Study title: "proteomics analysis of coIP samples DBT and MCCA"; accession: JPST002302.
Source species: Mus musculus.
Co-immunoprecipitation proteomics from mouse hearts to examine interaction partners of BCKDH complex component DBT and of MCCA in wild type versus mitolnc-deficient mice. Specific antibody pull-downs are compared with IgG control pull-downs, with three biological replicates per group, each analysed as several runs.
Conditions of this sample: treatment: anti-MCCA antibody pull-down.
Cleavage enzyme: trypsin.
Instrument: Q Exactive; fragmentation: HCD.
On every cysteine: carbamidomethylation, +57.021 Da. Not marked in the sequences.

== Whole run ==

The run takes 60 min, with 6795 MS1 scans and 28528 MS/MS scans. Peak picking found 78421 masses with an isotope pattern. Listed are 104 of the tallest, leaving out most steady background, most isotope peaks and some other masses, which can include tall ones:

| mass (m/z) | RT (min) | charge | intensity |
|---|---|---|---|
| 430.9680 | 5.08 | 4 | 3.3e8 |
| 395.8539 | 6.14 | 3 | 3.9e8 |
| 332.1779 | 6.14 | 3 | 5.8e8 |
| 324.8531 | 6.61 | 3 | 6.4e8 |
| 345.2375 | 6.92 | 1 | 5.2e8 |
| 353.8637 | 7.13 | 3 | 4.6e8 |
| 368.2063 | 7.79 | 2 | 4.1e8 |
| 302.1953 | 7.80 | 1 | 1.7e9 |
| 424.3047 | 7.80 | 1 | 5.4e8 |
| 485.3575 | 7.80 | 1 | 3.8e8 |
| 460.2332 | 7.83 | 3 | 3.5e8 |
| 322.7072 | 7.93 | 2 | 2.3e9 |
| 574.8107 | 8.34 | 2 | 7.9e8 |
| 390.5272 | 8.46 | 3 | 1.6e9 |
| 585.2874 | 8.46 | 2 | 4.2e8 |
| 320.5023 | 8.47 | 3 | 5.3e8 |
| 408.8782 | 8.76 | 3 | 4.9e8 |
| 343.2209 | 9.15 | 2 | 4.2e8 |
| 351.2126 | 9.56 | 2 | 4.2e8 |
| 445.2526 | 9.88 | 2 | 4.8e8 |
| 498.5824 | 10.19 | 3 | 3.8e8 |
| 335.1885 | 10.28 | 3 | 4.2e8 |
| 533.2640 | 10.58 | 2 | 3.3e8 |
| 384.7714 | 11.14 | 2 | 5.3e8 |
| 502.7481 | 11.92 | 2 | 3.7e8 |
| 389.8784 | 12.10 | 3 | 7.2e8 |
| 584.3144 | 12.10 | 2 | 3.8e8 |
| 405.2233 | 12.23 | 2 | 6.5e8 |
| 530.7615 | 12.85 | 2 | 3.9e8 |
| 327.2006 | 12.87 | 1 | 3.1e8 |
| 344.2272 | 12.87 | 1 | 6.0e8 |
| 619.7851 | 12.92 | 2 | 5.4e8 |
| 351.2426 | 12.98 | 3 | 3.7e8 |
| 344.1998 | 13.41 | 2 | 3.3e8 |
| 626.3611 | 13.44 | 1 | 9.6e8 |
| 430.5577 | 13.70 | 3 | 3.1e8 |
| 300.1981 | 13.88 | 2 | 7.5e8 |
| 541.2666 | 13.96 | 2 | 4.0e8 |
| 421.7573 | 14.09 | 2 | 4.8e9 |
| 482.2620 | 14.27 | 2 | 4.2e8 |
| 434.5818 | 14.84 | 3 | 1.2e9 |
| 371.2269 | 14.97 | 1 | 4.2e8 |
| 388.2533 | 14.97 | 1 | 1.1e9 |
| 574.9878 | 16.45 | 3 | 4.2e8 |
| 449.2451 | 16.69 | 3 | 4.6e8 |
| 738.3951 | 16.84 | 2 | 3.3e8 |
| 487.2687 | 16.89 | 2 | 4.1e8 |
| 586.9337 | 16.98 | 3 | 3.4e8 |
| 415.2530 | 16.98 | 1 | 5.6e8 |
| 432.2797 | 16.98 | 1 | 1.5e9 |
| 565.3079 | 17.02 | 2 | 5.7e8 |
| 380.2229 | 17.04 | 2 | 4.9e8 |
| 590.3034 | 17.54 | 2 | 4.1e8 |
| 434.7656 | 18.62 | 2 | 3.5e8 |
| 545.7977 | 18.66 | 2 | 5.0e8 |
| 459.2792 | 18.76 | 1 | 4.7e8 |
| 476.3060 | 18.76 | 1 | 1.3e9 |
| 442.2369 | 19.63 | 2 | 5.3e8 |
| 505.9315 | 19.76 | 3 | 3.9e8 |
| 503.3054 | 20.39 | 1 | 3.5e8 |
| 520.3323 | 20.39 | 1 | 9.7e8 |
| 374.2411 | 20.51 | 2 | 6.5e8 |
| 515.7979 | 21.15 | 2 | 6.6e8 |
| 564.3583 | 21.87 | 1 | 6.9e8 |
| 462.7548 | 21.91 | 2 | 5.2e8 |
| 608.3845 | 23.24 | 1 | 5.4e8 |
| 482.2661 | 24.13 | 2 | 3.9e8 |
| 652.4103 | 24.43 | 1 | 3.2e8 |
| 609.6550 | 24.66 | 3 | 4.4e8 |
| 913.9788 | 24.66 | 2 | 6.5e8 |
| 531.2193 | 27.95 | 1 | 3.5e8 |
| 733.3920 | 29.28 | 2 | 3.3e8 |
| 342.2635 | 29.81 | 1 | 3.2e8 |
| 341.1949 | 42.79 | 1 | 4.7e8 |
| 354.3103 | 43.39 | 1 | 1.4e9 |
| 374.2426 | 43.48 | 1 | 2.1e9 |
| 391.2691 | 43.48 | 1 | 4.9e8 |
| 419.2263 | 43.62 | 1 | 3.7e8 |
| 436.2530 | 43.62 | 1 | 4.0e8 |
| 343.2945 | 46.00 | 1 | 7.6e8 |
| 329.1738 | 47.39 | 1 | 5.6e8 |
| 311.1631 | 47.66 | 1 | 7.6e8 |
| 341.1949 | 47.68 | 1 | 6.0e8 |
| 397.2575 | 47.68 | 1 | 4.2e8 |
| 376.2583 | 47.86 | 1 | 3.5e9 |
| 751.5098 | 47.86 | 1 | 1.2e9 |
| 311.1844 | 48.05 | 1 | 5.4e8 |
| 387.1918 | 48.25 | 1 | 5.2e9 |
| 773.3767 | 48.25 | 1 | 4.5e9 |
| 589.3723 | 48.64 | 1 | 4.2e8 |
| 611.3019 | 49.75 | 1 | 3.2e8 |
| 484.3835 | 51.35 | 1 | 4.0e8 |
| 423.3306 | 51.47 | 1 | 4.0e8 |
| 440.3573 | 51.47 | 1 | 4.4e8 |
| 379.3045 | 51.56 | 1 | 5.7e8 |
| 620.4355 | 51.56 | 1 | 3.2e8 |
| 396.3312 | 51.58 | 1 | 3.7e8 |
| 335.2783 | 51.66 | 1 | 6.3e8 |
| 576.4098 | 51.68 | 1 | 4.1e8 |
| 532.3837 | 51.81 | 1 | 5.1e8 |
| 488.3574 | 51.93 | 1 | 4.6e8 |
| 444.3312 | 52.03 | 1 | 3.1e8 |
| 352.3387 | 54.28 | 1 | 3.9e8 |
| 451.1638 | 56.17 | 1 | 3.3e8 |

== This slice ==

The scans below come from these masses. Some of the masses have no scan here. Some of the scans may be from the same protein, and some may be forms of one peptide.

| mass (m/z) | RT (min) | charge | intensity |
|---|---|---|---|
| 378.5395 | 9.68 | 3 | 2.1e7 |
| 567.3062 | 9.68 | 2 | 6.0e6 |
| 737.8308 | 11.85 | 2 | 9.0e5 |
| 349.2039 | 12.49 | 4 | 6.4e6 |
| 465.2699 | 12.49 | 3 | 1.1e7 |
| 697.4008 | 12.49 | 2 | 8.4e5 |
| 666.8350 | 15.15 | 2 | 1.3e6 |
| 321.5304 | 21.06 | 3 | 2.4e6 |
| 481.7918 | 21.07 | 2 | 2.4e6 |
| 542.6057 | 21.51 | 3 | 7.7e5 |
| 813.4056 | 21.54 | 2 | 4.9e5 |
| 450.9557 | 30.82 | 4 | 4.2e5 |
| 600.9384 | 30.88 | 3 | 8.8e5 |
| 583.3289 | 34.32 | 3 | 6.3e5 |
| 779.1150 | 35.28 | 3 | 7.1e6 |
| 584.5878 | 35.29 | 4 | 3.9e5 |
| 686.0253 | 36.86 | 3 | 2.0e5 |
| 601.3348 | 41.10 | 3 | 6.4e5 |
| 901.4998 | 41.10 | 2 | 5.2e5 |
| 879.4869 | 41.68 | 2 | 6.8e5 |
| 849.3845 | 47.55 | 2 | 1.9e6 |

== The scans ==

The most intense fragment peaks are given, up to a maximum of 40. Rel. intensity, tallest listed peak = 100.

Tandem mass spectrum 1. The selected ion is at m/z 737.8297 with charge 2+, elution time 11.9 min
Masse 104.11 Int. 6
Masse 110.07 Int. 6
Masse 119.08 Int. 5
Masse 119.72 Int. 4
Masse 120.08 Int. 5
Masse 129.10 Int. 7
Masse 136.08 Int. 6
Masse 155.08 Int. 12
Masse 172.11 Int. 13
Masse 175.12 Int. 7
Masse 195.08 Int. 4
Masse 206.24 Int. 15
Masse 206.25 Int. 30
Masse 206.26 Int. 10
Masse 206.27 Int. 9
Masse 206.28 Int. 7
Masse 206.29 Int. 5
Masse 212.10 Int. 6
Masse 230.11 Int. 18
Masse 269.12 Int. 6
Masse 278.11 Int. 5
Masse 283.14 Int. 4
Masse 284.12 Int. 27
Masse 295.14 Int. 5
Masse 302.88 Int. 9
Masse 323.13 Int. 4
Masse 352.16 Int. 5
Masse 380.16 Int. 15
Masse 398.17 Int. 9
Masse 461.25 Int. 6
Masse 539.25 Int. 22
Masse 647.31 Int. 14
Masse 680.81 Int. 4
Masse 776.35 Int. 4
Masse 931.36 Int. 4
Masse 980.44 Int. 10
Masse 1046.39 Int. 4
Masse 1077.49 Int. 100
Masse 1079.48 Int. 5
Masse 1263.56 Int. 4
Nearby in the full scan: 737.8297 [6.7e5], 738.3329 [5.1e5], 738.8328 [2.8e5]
Sequences that fit:
1. GGPGQ[+0.9840]PGFEGEQGTR (confidence 0.99)
Source protein: Collagen alpha-3(VI) chain (Col6a3, E9PWQ3)
Labelled peaks: 175.12 y1, 461.25 y4, 647.31 y6, 776.35 y7, 980.44 y9, 1077.49 y10, 539.25 y10++, 1263.56 y12, 680.81 y13++, 212.10 b3, 269.12 b4, 398.17 b5, 380.16 b5-H2O, 155.08 GP internal, 284.12 PGQ[+0.9840] internal, 120.08 immonium F

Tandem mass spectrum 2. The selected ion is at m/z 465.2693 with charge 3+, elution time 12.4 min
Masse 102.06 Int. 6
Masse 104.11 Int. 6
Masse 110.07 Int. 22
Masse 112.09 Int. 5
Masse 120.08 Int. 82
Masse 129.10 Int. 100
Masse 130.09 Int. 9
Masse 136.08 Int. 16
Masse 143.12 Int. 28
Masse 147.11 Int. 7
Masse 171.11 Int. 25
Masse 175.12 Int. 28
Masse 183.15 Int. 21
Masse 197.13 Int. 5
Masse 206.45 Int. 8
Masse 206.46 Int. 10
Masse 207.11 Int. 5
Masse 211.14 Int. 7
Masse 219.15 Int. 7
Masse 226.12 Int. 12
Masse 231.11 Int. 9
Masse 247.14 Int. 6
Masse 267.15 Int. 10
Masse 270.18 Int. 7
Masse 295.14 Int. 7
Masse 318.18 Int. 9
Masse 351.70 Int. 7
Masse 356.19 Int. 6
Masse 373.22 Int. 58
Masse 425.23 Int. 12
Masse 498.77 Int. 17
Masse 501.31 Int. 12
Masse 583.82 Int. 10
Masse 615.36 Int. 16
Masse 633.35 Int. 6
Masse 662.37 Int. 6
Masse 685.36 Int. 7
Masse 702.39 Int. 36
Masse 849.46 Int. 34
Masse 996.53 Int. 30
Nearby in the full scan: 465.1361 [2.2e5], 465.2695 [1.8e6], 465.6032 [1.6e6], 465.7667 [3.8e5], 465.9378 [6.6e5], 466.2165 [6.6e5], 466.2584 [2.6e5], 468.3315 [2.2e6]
Sequences that fit:
1. KVAVFFSNKPTR (confidence 0.99)
Source protein: Collagen alpha-3(VI) chain (Col6a3, E9PWQ3)
Labelled peaks: 175.12 y1, 373.22 y3, 501.31 y4, 615.36 y5, 702.39 y6, 351.70 y6++, 849.46 y7, 425.23 y7++, 996.53 y8, 498.77 y8++, 583.82 y10++, 633.35 y11++, 356.19 y3-NH3, 685.36 y6-NH3, 211.14 b2-NH3, 143.12 VA-CO internal, 171.11 VA internal, 219.15 VF-CO internal, 247.14 VF internal, 267.15 FF-CO internal, 270.18 VAV internal, 295.14 FF internal, 318.18 AVF internal, 112.09 immonium R-NH3, 120.08 immonium F

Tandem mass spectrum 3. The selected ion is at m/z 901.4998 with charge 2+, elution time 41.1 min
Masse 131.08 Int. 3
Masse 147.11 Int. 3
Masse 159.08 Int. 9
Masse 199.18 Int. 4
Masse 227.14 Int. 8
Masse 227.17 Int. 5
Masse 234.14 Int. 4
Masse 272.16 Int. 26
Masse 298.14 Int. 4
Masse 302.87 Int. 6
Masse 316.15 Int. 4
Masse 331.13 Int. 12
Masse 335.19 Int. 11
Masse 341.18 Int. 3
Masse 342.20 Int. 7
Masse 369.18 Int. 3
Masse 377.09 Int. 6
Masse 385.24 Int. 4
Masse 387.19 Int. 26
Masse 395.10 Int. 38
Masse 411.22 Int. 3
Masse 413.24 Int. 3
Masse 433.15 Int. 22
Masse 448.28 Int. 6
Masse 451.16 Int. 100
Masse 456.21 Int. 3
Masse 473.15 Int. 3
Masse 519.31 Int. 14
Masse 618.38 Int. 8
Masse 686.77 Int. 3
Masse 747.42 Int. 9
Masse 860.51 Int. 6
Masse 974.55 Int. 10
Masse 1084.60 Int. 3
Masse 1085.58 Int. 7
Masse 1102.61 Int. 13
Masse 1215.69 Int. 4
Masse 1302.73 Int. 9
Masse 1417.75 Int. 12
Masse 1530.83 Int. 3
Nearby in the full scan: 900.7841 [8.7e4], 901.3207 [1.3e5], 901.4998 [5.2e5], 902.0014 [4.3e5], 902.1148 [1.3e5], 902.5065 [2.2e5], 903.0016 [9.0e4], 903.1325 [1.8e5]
Sequences that fit:
1. SALLDSIQNLQ[+0.9840]VALTSK (confidence 0.99)
Source protein: Collagen alpha-3(VI) chain (Col6a3, E9PWQ3)
Labelled peaks: 147.11 y1, 234.14 y2, 335.19 y3, 448.28 y4, 519.31 y5, 618.38 y6, 747.42 y7, 860.51 y8, 974.55 y9, 1102.61 y10, 1215.69 y11, 1302.73 y12, 1417.75 y13, 1530.83 y14, 159.08 b2, 272.16 b3, 385.24 b4, 1084.60 y10-H2O, 1085.58 y10-NH3, 131.08 a2, 298.14 LDS-H2O internal, 316.15 LDS internal, 342.20 LLD internal, 413.24 ALLD internal

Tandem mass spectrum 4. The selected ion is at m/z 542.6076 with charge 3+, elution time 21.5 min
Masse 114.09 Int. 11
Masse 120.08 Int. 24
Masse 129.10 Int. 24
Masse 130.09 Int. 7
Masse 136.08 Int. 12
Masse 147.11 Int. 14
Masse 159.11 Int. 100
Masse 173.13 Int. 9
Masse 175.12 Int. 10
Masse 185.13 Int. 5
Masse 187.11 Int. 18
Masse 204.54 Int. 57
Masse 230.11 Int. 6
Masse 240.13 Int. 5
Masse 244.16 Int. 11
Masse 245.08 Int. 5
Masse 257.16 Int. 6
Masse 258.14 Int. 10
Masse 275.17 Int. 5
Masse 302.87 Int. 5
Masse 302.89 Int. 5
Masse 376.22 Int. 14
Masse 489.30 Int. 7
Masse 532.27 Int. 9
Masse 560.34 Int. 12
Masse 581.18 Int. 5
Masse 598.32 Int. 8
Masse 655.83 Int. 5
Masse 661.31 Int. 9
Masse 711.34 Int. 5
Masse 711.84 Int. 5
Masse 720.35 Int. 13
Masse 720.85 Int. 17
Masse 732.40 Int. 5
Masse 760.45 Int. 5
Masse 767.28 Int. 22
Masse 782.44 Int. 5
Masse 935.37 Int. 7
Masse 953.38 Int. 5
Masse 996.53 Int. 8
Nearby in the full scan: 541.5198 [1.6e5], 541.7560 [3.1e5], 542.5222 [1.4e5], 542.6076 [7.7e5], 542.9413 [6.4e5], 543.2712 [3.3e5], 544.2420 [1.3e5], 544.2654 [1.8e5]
Sequences that fit:
1. SVEDAQDVSLALTQK with a sodium ion in place of a proton (+21.982 Da); the site is not settled (confidence 0.90)
Source protein: Collagen alpha-3(VI) chain (Col6a3, E9PWQ3)
Labelled peaks: 147.11 y1, 275.17 y2, 376.22 y3, 489.30 y4, 560.34 y5, 760.45 y7, 996.53 y9, 598.32 y11++, 655.83 y12++, 720.35 y13++, 187.11 b2, 767.28 b7, 953.38 b9, 129.10 y1-H2O, 130.09 y1-NH3, 257.16 y2-H2O, 258.14 y2-NH3, 711.34 y13-H2O++, 711.84 y13-NH3++, 935.37 b9-H2O, 159.11 a2, 185.13 LA internal, 230.11 TQ internal, 245.08 ED internal, 720.85 y13++ isotope

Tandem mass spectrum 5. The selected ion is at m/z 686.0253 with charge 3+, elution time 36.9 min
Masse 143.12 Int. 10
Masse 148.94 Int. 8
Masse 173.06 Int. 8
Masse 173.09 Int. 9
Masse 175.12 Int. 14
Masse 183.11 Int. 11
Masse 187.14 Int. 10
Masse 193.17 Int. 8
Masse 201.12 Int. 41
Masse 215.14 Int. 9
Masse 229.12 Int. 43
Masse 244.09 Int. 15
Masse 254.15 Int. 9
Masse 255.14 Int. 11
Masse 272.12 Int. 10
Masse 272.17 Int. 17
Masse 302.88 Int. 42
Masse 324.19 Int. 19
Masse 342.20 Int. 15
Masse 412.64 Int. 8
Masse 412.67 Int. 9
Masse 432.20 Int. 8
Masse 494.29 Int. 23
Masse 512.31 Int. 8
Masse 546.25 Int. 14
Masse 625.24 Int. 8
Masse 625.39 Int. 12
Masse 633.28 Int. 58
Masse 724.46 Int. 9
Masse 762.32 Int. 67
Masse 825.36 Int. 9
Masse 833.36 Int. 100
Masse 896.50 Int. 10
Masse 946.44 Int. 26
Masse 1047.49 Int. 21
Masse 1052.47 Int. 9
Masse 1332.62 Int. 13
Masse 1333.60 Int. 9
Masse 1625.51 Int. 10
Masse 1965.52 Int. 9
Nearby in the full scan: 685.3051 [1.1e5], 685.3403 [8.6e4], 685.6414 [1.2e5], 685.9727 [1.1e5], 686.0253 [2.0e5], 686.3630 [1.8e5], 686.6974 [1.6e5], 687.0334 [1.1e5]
Sequences that fit:
1. EVLLGIVGDLTIAESNCPR (confidence 0.90)
Source protein: Collagen alpha-3(VI) chain (Col6a3, E9PWQ3)
Labelled peaks: 175.12 y1, 272.17 y2, 432.20 y3, 546.25 y4, 633.28 y5, 762.32 y6, 833.36 y7, 946.44 y8, 1047.49 y9, 1332.62 y12, 229.12 b2, 342.20 b3, 512.31 b5, 625.39 b6, 724.46 b7, 896.50 b9, 255.14 y2-NH3, 324.19 b3-H2O, 494.29 b5-H2O, 201.12 a2, 173.06 GD internal, 187.14 LT-CO internal, 215.14 LT internal, 272.12 VGD internal

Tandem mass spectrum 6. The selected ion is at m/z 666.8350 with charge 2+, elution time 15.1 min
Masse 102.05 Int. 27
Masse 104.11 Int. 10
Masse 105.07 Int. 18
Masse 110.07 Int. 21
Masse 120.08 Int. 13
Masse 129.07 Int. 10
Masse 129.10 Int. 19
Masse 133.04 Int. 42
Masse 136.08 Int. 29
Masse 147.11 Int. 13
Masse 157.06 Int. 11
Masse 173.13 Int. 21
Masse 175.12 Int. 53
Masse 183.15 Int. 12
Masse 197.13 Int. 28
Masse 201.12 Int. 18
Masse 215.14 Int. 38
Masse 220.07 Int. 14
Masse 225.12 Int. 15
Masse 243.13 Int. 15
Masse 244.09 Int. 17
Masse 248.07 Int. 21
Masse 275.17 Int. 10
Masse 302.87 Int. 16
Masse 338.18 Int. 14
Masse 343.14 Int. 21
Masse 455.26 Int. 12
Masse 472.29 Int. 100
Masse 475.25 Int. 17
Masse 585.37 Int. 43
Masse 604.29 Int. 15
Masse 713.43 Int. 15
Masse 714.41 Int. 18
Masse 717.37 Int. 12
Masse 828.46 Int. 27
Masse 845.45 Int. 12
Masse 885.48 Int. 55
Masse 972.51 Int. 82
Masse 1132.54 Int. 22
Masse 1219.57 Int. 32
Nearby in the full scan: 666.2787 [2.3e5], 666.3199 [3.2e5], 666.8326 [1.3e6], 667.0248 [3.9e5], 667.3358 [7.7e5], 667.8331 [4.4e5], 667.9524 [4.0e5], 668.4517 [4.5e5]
Sequences that fit:
1. ISCSGNQ[+0.9840]LPTVR (confidence 0.55)
2. ISCSGN[+0.9840]QLPTVR (confidence 0.45)
Same sequence; the site is what is uncertain.
Source protein: Collagen alpha-3(VI) chain (Col6a3, E9PWQ3)
Labelled peaks, assuming the first: 175.12 y1, 472.29 y4, 585.37 y5, 714.41 y6, 828.46 y7, 885.48 y8, 972.51 y9, 1132.54 y10, 1219.57 y11, 201.12 b2, 455.26 y4-NH3, 343.14 b3-H2O, 173.13 a2, 215.14 Q[+0.9840]L-CO internal, 220.07 SC-CO internal, 243.13 Q[+0.9840]L internal, 244.09 NQ[+0.9840] internal, 248.07 SC internal, 133.04 immonium C(cam)

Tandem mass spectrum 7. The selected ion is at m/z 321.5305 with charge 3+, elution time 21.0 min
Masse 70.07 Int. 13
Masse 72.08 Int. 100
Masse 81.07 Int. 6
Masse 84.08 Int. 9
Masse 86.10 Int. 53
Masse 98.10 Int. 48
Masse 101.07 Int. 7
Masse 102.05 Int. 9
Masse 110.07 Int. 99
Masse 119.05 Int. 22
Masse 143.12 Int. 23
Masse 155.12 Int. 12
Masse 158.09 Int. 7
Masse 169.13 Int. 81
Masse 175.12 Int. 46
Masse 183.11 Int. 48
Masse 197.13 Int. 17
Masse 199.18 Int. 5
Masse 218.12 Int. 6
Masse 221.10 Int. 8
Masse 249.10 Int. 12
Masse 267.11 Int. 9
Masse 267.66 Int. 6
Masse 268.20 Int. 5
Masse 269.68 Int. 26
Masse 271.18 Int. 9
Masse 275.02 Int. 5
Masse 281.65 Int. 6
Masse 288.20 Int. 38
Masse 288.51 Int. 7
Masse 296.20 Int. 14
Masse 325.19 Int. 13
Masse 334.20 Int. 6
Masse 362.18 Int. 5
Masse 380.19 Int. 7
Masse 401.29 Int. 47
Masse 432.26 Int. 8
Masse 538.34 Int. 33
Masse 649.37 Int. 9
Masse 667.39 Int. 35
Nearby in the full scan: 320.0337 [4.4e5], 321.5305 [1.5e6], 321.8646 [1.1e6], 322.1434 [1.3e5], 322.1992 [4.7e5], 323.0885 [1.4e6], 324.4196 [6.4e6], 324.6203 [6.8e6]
Sequences that fit:
1. [+26.0157]-VGIEHLLR (confidence 0.85)
2. something else (confidence 0.15)
Source protein: Collagen alpha-3(VI) chain (Col6a3, E9PWQ3)
Labelled peaks: 175.12 y1, 288.20 y2, 401.29 y3, 538.34 y4, 269.68 y4++, 667.39 y5, 334.20 y5++, 183.11 b2, 296.20 b3, 281.65 b5++, 158.09 y1-NH3, 271.18 y2-NH3, 649.37 y5-H2O, 325.19 y5-H2O++, 98.10 a1, 155.12 a2, 268.20 a3, 249.10 EH-H2O internal, 267.11 EH internal, 362.18 IEH-H2O internal, 380.19 IEH internal, 72.08 immonium V, 86.10 immonium L/I, 102.05 immonium E, 110.07 immonium H

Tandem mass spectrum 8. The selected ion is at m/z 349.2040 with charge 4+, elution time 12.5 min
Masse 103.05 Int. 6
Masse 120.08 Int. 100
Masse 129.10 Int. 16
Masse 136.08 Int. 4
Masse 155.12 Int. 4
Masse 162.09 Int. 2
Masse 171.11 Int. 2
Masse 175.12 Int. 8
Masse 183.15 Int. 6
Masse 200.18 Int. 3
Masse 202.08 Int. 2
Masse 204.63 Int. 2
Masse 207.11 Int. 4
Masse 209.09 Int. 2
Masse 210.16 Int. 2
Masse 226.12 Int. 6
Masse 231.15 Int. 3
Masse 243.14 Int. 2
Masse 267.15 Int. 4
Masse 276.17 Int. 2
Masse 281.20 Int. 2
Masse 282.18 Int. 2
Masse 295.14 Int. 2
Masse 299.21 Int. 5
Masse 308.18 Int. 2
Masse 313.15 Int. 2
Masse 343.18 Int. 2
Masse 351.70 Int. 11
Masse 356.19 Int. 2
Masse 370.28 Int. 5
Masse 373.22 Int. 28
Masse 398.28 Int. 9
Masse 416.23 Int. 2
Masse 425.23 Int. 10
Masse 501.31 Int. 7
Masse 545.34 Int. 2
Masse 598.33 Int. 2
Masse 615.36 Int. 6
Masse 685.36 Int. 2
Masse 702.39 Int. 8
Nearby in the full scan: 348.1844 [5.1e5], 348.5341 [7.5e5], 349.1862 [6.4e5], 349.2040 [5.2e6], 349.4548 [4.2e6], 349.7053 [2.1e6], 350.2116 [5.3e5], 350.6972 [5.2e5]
The same neutral mass as scan 2, in a different charge state and at about the same time. Shared peaks include that scan's y1, y3, y4, y5, y6, y6++ and y7++.
Sequences that fit:
1. KVAVFFSNKPTR (confidence 0.99)
Source protein: Collagen alpha-3(VI) chain (Col6a3, E9PWQ3)
Labelled peaks: 175.12 y1, 276.17 y2, 373.22 y3, 501.31 y4, 615.36 y5, 308.18 y5++, 702.39 y6, 351.70 y6++, 425.23 y7++, 299.21 b3, 398.28 b4, 545.34 b5, 356.19 y3-NH3, 598.33 y5-NH3, 685.36 y6-NH3, 343.18 y6-NH3++, 416.23 y7-H2O++, 210.16 b2-H2O, 281.20 b3-H2O, 282.18 b3-NH3, 200.18 a2, 370.28 a4, 171.11 VA internal, 202.08 SN internal, 243.14 NK internal, 120.08 immonium F

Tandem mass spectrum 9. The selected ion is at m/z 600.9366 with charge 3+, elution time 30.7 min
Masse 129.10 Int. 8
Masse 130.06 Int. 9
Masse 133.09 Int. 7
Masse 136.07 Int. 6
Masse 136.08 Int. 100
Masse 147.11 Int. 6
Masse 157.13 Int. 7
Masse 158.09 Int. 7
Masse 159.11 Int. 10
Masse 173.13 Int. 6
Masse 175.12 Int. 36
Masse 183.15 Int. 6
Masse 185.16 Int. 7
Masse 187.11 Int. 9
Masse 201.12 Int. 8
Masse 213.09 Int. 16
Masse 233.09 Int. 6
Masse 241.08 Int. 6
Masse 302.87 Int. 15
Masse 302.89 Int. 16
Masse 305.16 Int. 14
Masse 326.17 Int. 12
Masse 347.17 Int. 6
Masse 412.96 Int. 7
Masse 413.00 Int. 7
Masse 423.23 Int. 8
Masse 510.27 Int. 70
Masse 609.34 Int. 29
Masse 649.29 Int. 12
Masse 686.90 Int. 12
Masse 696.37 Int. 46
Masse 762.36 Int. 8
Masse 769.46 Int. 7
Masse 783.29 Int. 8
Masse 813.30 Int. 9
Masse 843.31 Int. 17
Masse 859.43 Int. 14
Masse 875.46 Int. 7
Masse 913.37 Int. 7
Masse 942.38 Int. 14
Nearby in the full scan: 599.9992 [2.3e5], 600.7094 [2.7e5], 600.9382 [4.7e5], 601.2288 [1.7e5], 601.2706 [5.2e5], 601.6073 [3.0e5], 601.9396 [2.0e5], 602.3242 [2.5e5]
Sequences that fit:
1. ISLSPEYVYSVSTFR with an iron(III) ion in place of three protons (+52.911 Da) (unlocalised) (confidence 0.90)
Source protein: Collagen alpha-3(VI) chain (Col6a3, E9PWQ3)
Labelled peaks: 175.12 y1, 423.23 y3, 510.27 y4, 609.34 y5, 696.37 y6, 859.43 y7, 201.12 b2, 843.31 b7, 942.38 b8, 158.09 y1-NH3, 305.16 y2-NH3, 173.13 a2, 159.11 SV-CO internal, 187.11 SV internal, 136.08 immonium Y

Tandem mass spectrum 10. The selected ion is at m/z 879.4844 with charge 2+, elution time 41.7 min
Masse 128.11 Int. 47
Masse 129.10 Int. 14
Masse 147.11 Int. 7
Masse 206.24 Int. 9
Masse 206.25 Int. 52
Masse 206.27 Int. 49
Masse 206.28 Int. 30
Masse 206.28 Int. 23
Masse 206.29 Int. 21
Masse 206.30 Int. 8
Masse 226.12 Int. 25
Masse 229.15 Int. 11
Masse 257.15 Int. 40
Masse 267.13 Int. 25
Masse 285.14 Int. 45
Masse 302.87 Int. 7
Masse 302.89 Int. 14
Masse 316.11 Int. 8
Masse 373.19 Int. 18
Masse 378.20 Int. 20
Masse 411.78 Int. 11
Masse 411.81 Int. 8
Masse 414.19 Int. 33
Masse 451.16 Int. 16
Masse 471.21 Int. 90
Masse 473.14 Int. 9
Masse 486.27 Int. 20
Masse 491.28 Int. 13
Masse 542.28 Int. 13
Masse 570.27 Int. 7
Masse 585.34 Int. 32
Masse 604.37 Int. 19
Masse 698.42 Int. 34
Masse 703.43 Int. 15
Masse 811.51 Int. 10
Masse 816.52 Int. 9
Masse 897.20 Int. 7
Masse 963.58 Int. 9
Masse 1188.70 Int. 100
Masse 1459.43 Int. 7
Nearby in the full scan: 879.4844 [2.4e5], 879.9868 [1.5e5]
Sequences that fit:
1. [+42.0106]-IEEGVPQFLVLISSGK (confidence 0.85)
2. something else (confidence 0.15)
Source protein: Collagen alpha-3(VI) chain (Col6a3, E9PWQ3)
Labelled peaks: 147.11 y1, 378.20 y4, 491.28 y5, 604.37 y6, 703.43 y7, 816.52 y8, 963.58 y9, 1188.70 y11, 285.14 b2, 414.19 b3, 471.21 b4, 570.27 b5, 129.10 y1-H2O, 267.13 b2-H2O, 128.11 a1, 257.15 a2, 542.28 a5, 226.12 PQ internal, 316.11 EEG internal, 373.19 PQF internal, 486.27 PQFL internal, 585.34 PQFLV internal, 698.42 PQFLVL internal

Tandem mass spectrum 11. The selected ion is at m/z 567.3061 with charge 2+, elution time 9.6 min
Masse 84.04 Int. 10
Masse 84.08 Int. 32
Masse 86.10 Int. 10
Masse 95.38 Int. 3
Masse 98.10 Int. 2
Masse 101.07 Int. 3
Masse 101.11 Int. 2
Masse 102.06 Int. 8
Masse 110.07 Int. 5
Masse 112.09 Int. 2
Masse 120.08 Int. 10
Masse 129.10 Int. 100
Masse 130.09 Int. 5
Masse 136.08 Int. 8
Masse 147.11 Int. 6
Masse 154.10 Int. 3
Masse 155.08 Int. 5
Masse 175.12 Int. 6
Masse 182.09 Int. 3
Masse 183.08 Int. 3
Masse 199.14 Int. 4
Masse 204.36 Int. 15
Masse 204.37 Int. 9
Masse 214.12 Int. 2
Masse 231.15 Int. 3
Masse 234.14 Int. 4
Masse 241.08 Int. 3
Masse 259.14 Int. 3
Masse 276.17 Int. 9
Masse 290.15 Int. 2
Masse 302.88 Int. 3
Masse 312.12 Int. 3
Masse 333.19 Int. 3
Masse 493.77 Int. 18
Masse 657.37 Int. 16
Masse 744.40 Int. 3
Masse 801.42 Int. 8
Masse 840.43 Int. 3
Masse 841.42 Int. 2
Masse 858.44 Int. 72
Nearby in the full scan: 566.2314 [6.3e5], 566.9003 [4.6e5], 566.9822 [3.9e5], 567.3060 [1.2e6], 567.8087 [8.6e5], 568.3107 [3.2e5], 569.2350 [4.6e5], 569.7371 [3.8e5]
Sequences that fit:
1. FKGGSPLNTGR (confidence 0.99)
Source protein: Collagen alpha-3(VI) chain (Col6a3, E9PWQ3)
Labelled peaks: 175.12 y1, 657.37 y6, 744.40 y7, 858.44 y9, 493.77 y10++, 276.17 b2, 333.19 b3, 801.42 b8, 840.43 y9-H2O, 841.42 y9-NH3, 259.14 b2-NH3, 84.08 immonium K-NH3, 86.10 immonium L/I, 101.11 immonium K, 112.09 immonium R-NH3, 120.08 immonium F

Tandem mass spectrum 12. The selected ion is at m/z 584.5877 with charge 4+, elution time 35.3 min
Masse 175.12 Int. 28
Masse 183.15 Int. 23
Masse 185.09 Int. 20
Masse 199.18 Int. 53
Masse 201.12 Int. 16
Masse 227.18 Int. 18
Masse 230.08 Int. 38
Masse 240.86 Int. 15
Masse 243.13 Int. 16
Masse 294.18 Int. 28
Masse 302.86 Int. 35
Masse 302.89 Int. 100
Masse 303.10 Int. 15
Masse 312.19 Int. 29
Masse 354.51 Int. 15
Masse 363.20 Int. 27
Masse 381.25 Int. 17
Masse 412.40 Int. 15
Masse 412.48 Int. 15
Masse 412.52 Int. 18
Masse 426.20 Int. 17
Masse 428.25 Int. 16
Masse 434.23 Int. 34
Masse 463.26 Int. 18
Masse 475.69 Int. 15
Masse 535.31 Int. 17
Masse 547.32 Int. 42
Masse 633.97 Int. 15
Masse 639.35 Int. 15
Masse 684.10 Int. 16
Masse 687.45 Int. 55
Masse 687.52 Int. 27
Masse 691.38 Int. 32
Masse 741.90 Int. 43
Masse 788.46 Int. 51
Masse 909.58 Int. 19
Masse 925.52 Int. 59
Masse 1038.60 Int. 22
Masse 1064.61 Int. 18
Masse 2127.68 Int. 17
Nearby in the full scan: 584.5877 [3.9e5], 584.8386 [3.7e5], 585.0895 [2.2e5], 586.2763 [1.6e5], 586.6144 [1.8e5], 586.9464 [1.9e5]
Sequences that fit:
1. LLTPITTLTSQQIHQILASTR (confidence 0.99)
Source protein: Collagen alpha-3(VI) chain (Col6a3, E9PWQ3)
Labelled peaks: 175.12 y1, 363.20 y3, 434.23 y4, 547.32 y5, 788.46 y7, 925.52 y8, 463.26 y8++, 1038.60 y9, 691.38 y12++, 741.90 y13++, 227.18 b2, 639.35 y11-NH3++, 199.18 a2, 294.18 LTP-H2O internal, 312.19 LTP internal

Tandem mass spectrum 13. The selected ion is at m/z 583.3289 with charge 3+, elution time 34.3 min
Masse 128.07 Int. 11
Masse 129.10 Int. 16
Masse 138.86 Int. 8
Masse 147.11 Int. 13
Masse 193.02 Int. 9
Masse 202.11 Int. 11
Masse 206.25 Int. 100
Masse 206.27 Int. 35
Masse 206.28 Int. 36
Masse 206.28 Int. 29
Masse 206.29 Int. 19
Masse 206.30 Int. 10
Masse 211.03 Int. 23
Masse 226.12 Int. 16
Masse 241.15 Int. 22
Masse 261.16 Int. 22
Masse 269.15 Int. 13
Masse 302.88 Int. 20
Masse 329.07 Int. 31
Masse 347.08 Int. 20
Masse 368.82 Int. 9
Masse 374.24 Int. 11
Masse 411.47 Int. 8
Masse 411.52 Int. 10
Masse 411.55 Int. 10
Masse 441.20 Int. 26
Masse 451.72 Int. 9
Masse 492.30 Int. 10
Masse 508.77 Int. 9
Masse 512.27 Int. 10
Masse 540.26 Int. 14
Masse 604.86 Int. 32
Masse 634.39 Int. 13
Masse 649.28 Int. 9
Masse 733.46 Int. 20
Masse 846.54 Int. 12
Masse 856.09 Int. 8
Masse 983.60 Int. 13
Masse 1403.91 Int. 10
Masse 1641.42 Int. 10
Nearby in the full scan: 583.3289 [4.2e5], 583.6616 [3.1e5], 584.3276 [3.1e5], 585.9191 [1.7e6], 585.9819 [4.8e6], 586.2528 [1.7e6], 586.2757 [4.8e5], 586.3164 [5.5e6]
Sequences that fit:
1. [+26.0157]-IEDGVPQHLVLFLGGK (confidence 0.85)
2. something else (confidence 0.15)
Source protein: Collagen alpha-3(VI) chain (Col6a3, E9PWQ3)
Labelled peaks: 147.11 y1, 261.16 y3, 374.24 y4, 634.39 y6, 733.46 y7, 846.54 y8, 983.60 y9, 492.30 y9++, 604.86 y11++, 269.15 b2, 441.20 b4, 540.26 b5, 451.72 b8++, 129.10 y1-H2O, 241.15 a2, 512.27 a5

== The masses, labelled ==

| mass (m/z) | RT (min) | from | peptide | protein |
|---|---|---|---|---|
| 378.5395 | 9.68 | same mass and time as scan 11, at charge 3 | FKGGSPLNTGR | Col6a3 |
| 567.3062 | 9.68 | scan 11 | FKGGSPLNTGR | Col6a3 |
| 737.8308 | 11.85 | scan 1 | GGPGQ[+0.9840]PGFEGEQGTR | Col6a3 |
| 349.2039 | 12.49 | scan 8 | KVAVFFSNKPTR | Col6a3 |
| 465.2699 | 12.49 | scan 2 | KVAVFFSNKPTR | Col6a3 |
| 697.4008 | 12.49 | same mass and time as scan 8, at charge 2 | KVAVFFSNKPTR | Col6a3 |
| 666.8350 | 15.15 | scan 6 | ISCSGNQ[+0.9840]LPTVR (site uncertain) | Col6a3 |
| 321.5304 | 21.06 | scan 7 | [+26.0157]-VGIEHLLR | Col6a3 |
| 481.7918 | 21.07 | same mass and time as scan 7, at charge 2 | [+26.0157]-VGIEHLLR | Col6a3 |
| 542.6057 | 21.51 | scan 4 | SVEDAQDVSLALTQK and a sodium ion in place of a proton (+21.982 Da), position not fixed by the fragments | Col6a3 |
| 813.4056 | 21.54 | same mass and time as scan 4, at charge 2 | SVEDAQDVSLALTQK with a sodium ion in place of a proton (+21.982 Da) (unlocalised) | Col6a3 |
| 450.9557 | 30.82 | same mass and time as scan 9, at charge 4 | ISLSPEYVYSVSTFR plus an iron(III) ion in place of three protons (+52.911 Da), site not determined | Col6a3 |
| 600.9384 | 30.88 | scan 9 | ISLSPEYVYSVSTFR + an iron(III) ion in place of three protons (+52.911 Da) (site open) | Col6a3 |
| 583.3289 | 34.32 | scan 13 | [+26.0157]-IEDGVPQHLVLFLGGK | Col6a3 |
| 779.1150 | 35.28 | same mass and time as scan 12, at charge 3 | LLTPITTLTSQQIHQILASTR | Col6a3 |
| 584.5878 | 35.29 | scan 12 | LLTPITTLTSQQIHQILASTR | Col6a3 |
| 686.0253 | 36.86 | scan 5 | EVLLGIVGDLTIAESNCPR | Col6a3 |
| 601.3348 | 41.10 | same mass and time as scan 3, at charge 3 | SALLDSIQNLQ[+0.9840]VALTSK | Col6a3 |
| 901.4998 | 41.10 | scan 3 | SALLDSIQNLQ[+0.9840]VALTSK | Col6a3 |
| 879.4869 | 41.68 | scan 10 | [+42.0106]-IEEGVPQFLVLISSGK | Col6a3 |
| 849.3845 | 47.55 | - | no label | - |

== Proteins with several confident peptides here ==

- Scans 1, 2, 3, 4, 5, 6, 7, 8, 9, 10, 11, 12 and 13: 12 peptides of Collagen alpha-3(VI) chain (Col6a3, E9PWQ3). These scans cover residues 1329-1344, 1378-1392, 1401-1421, 1505-1515, 1533-1548, 1718-1725, 1752-1766, 1872-1883, 2210-2224, 2420-2438, 2464-2480 and 2507-2518 of its 3284 residues.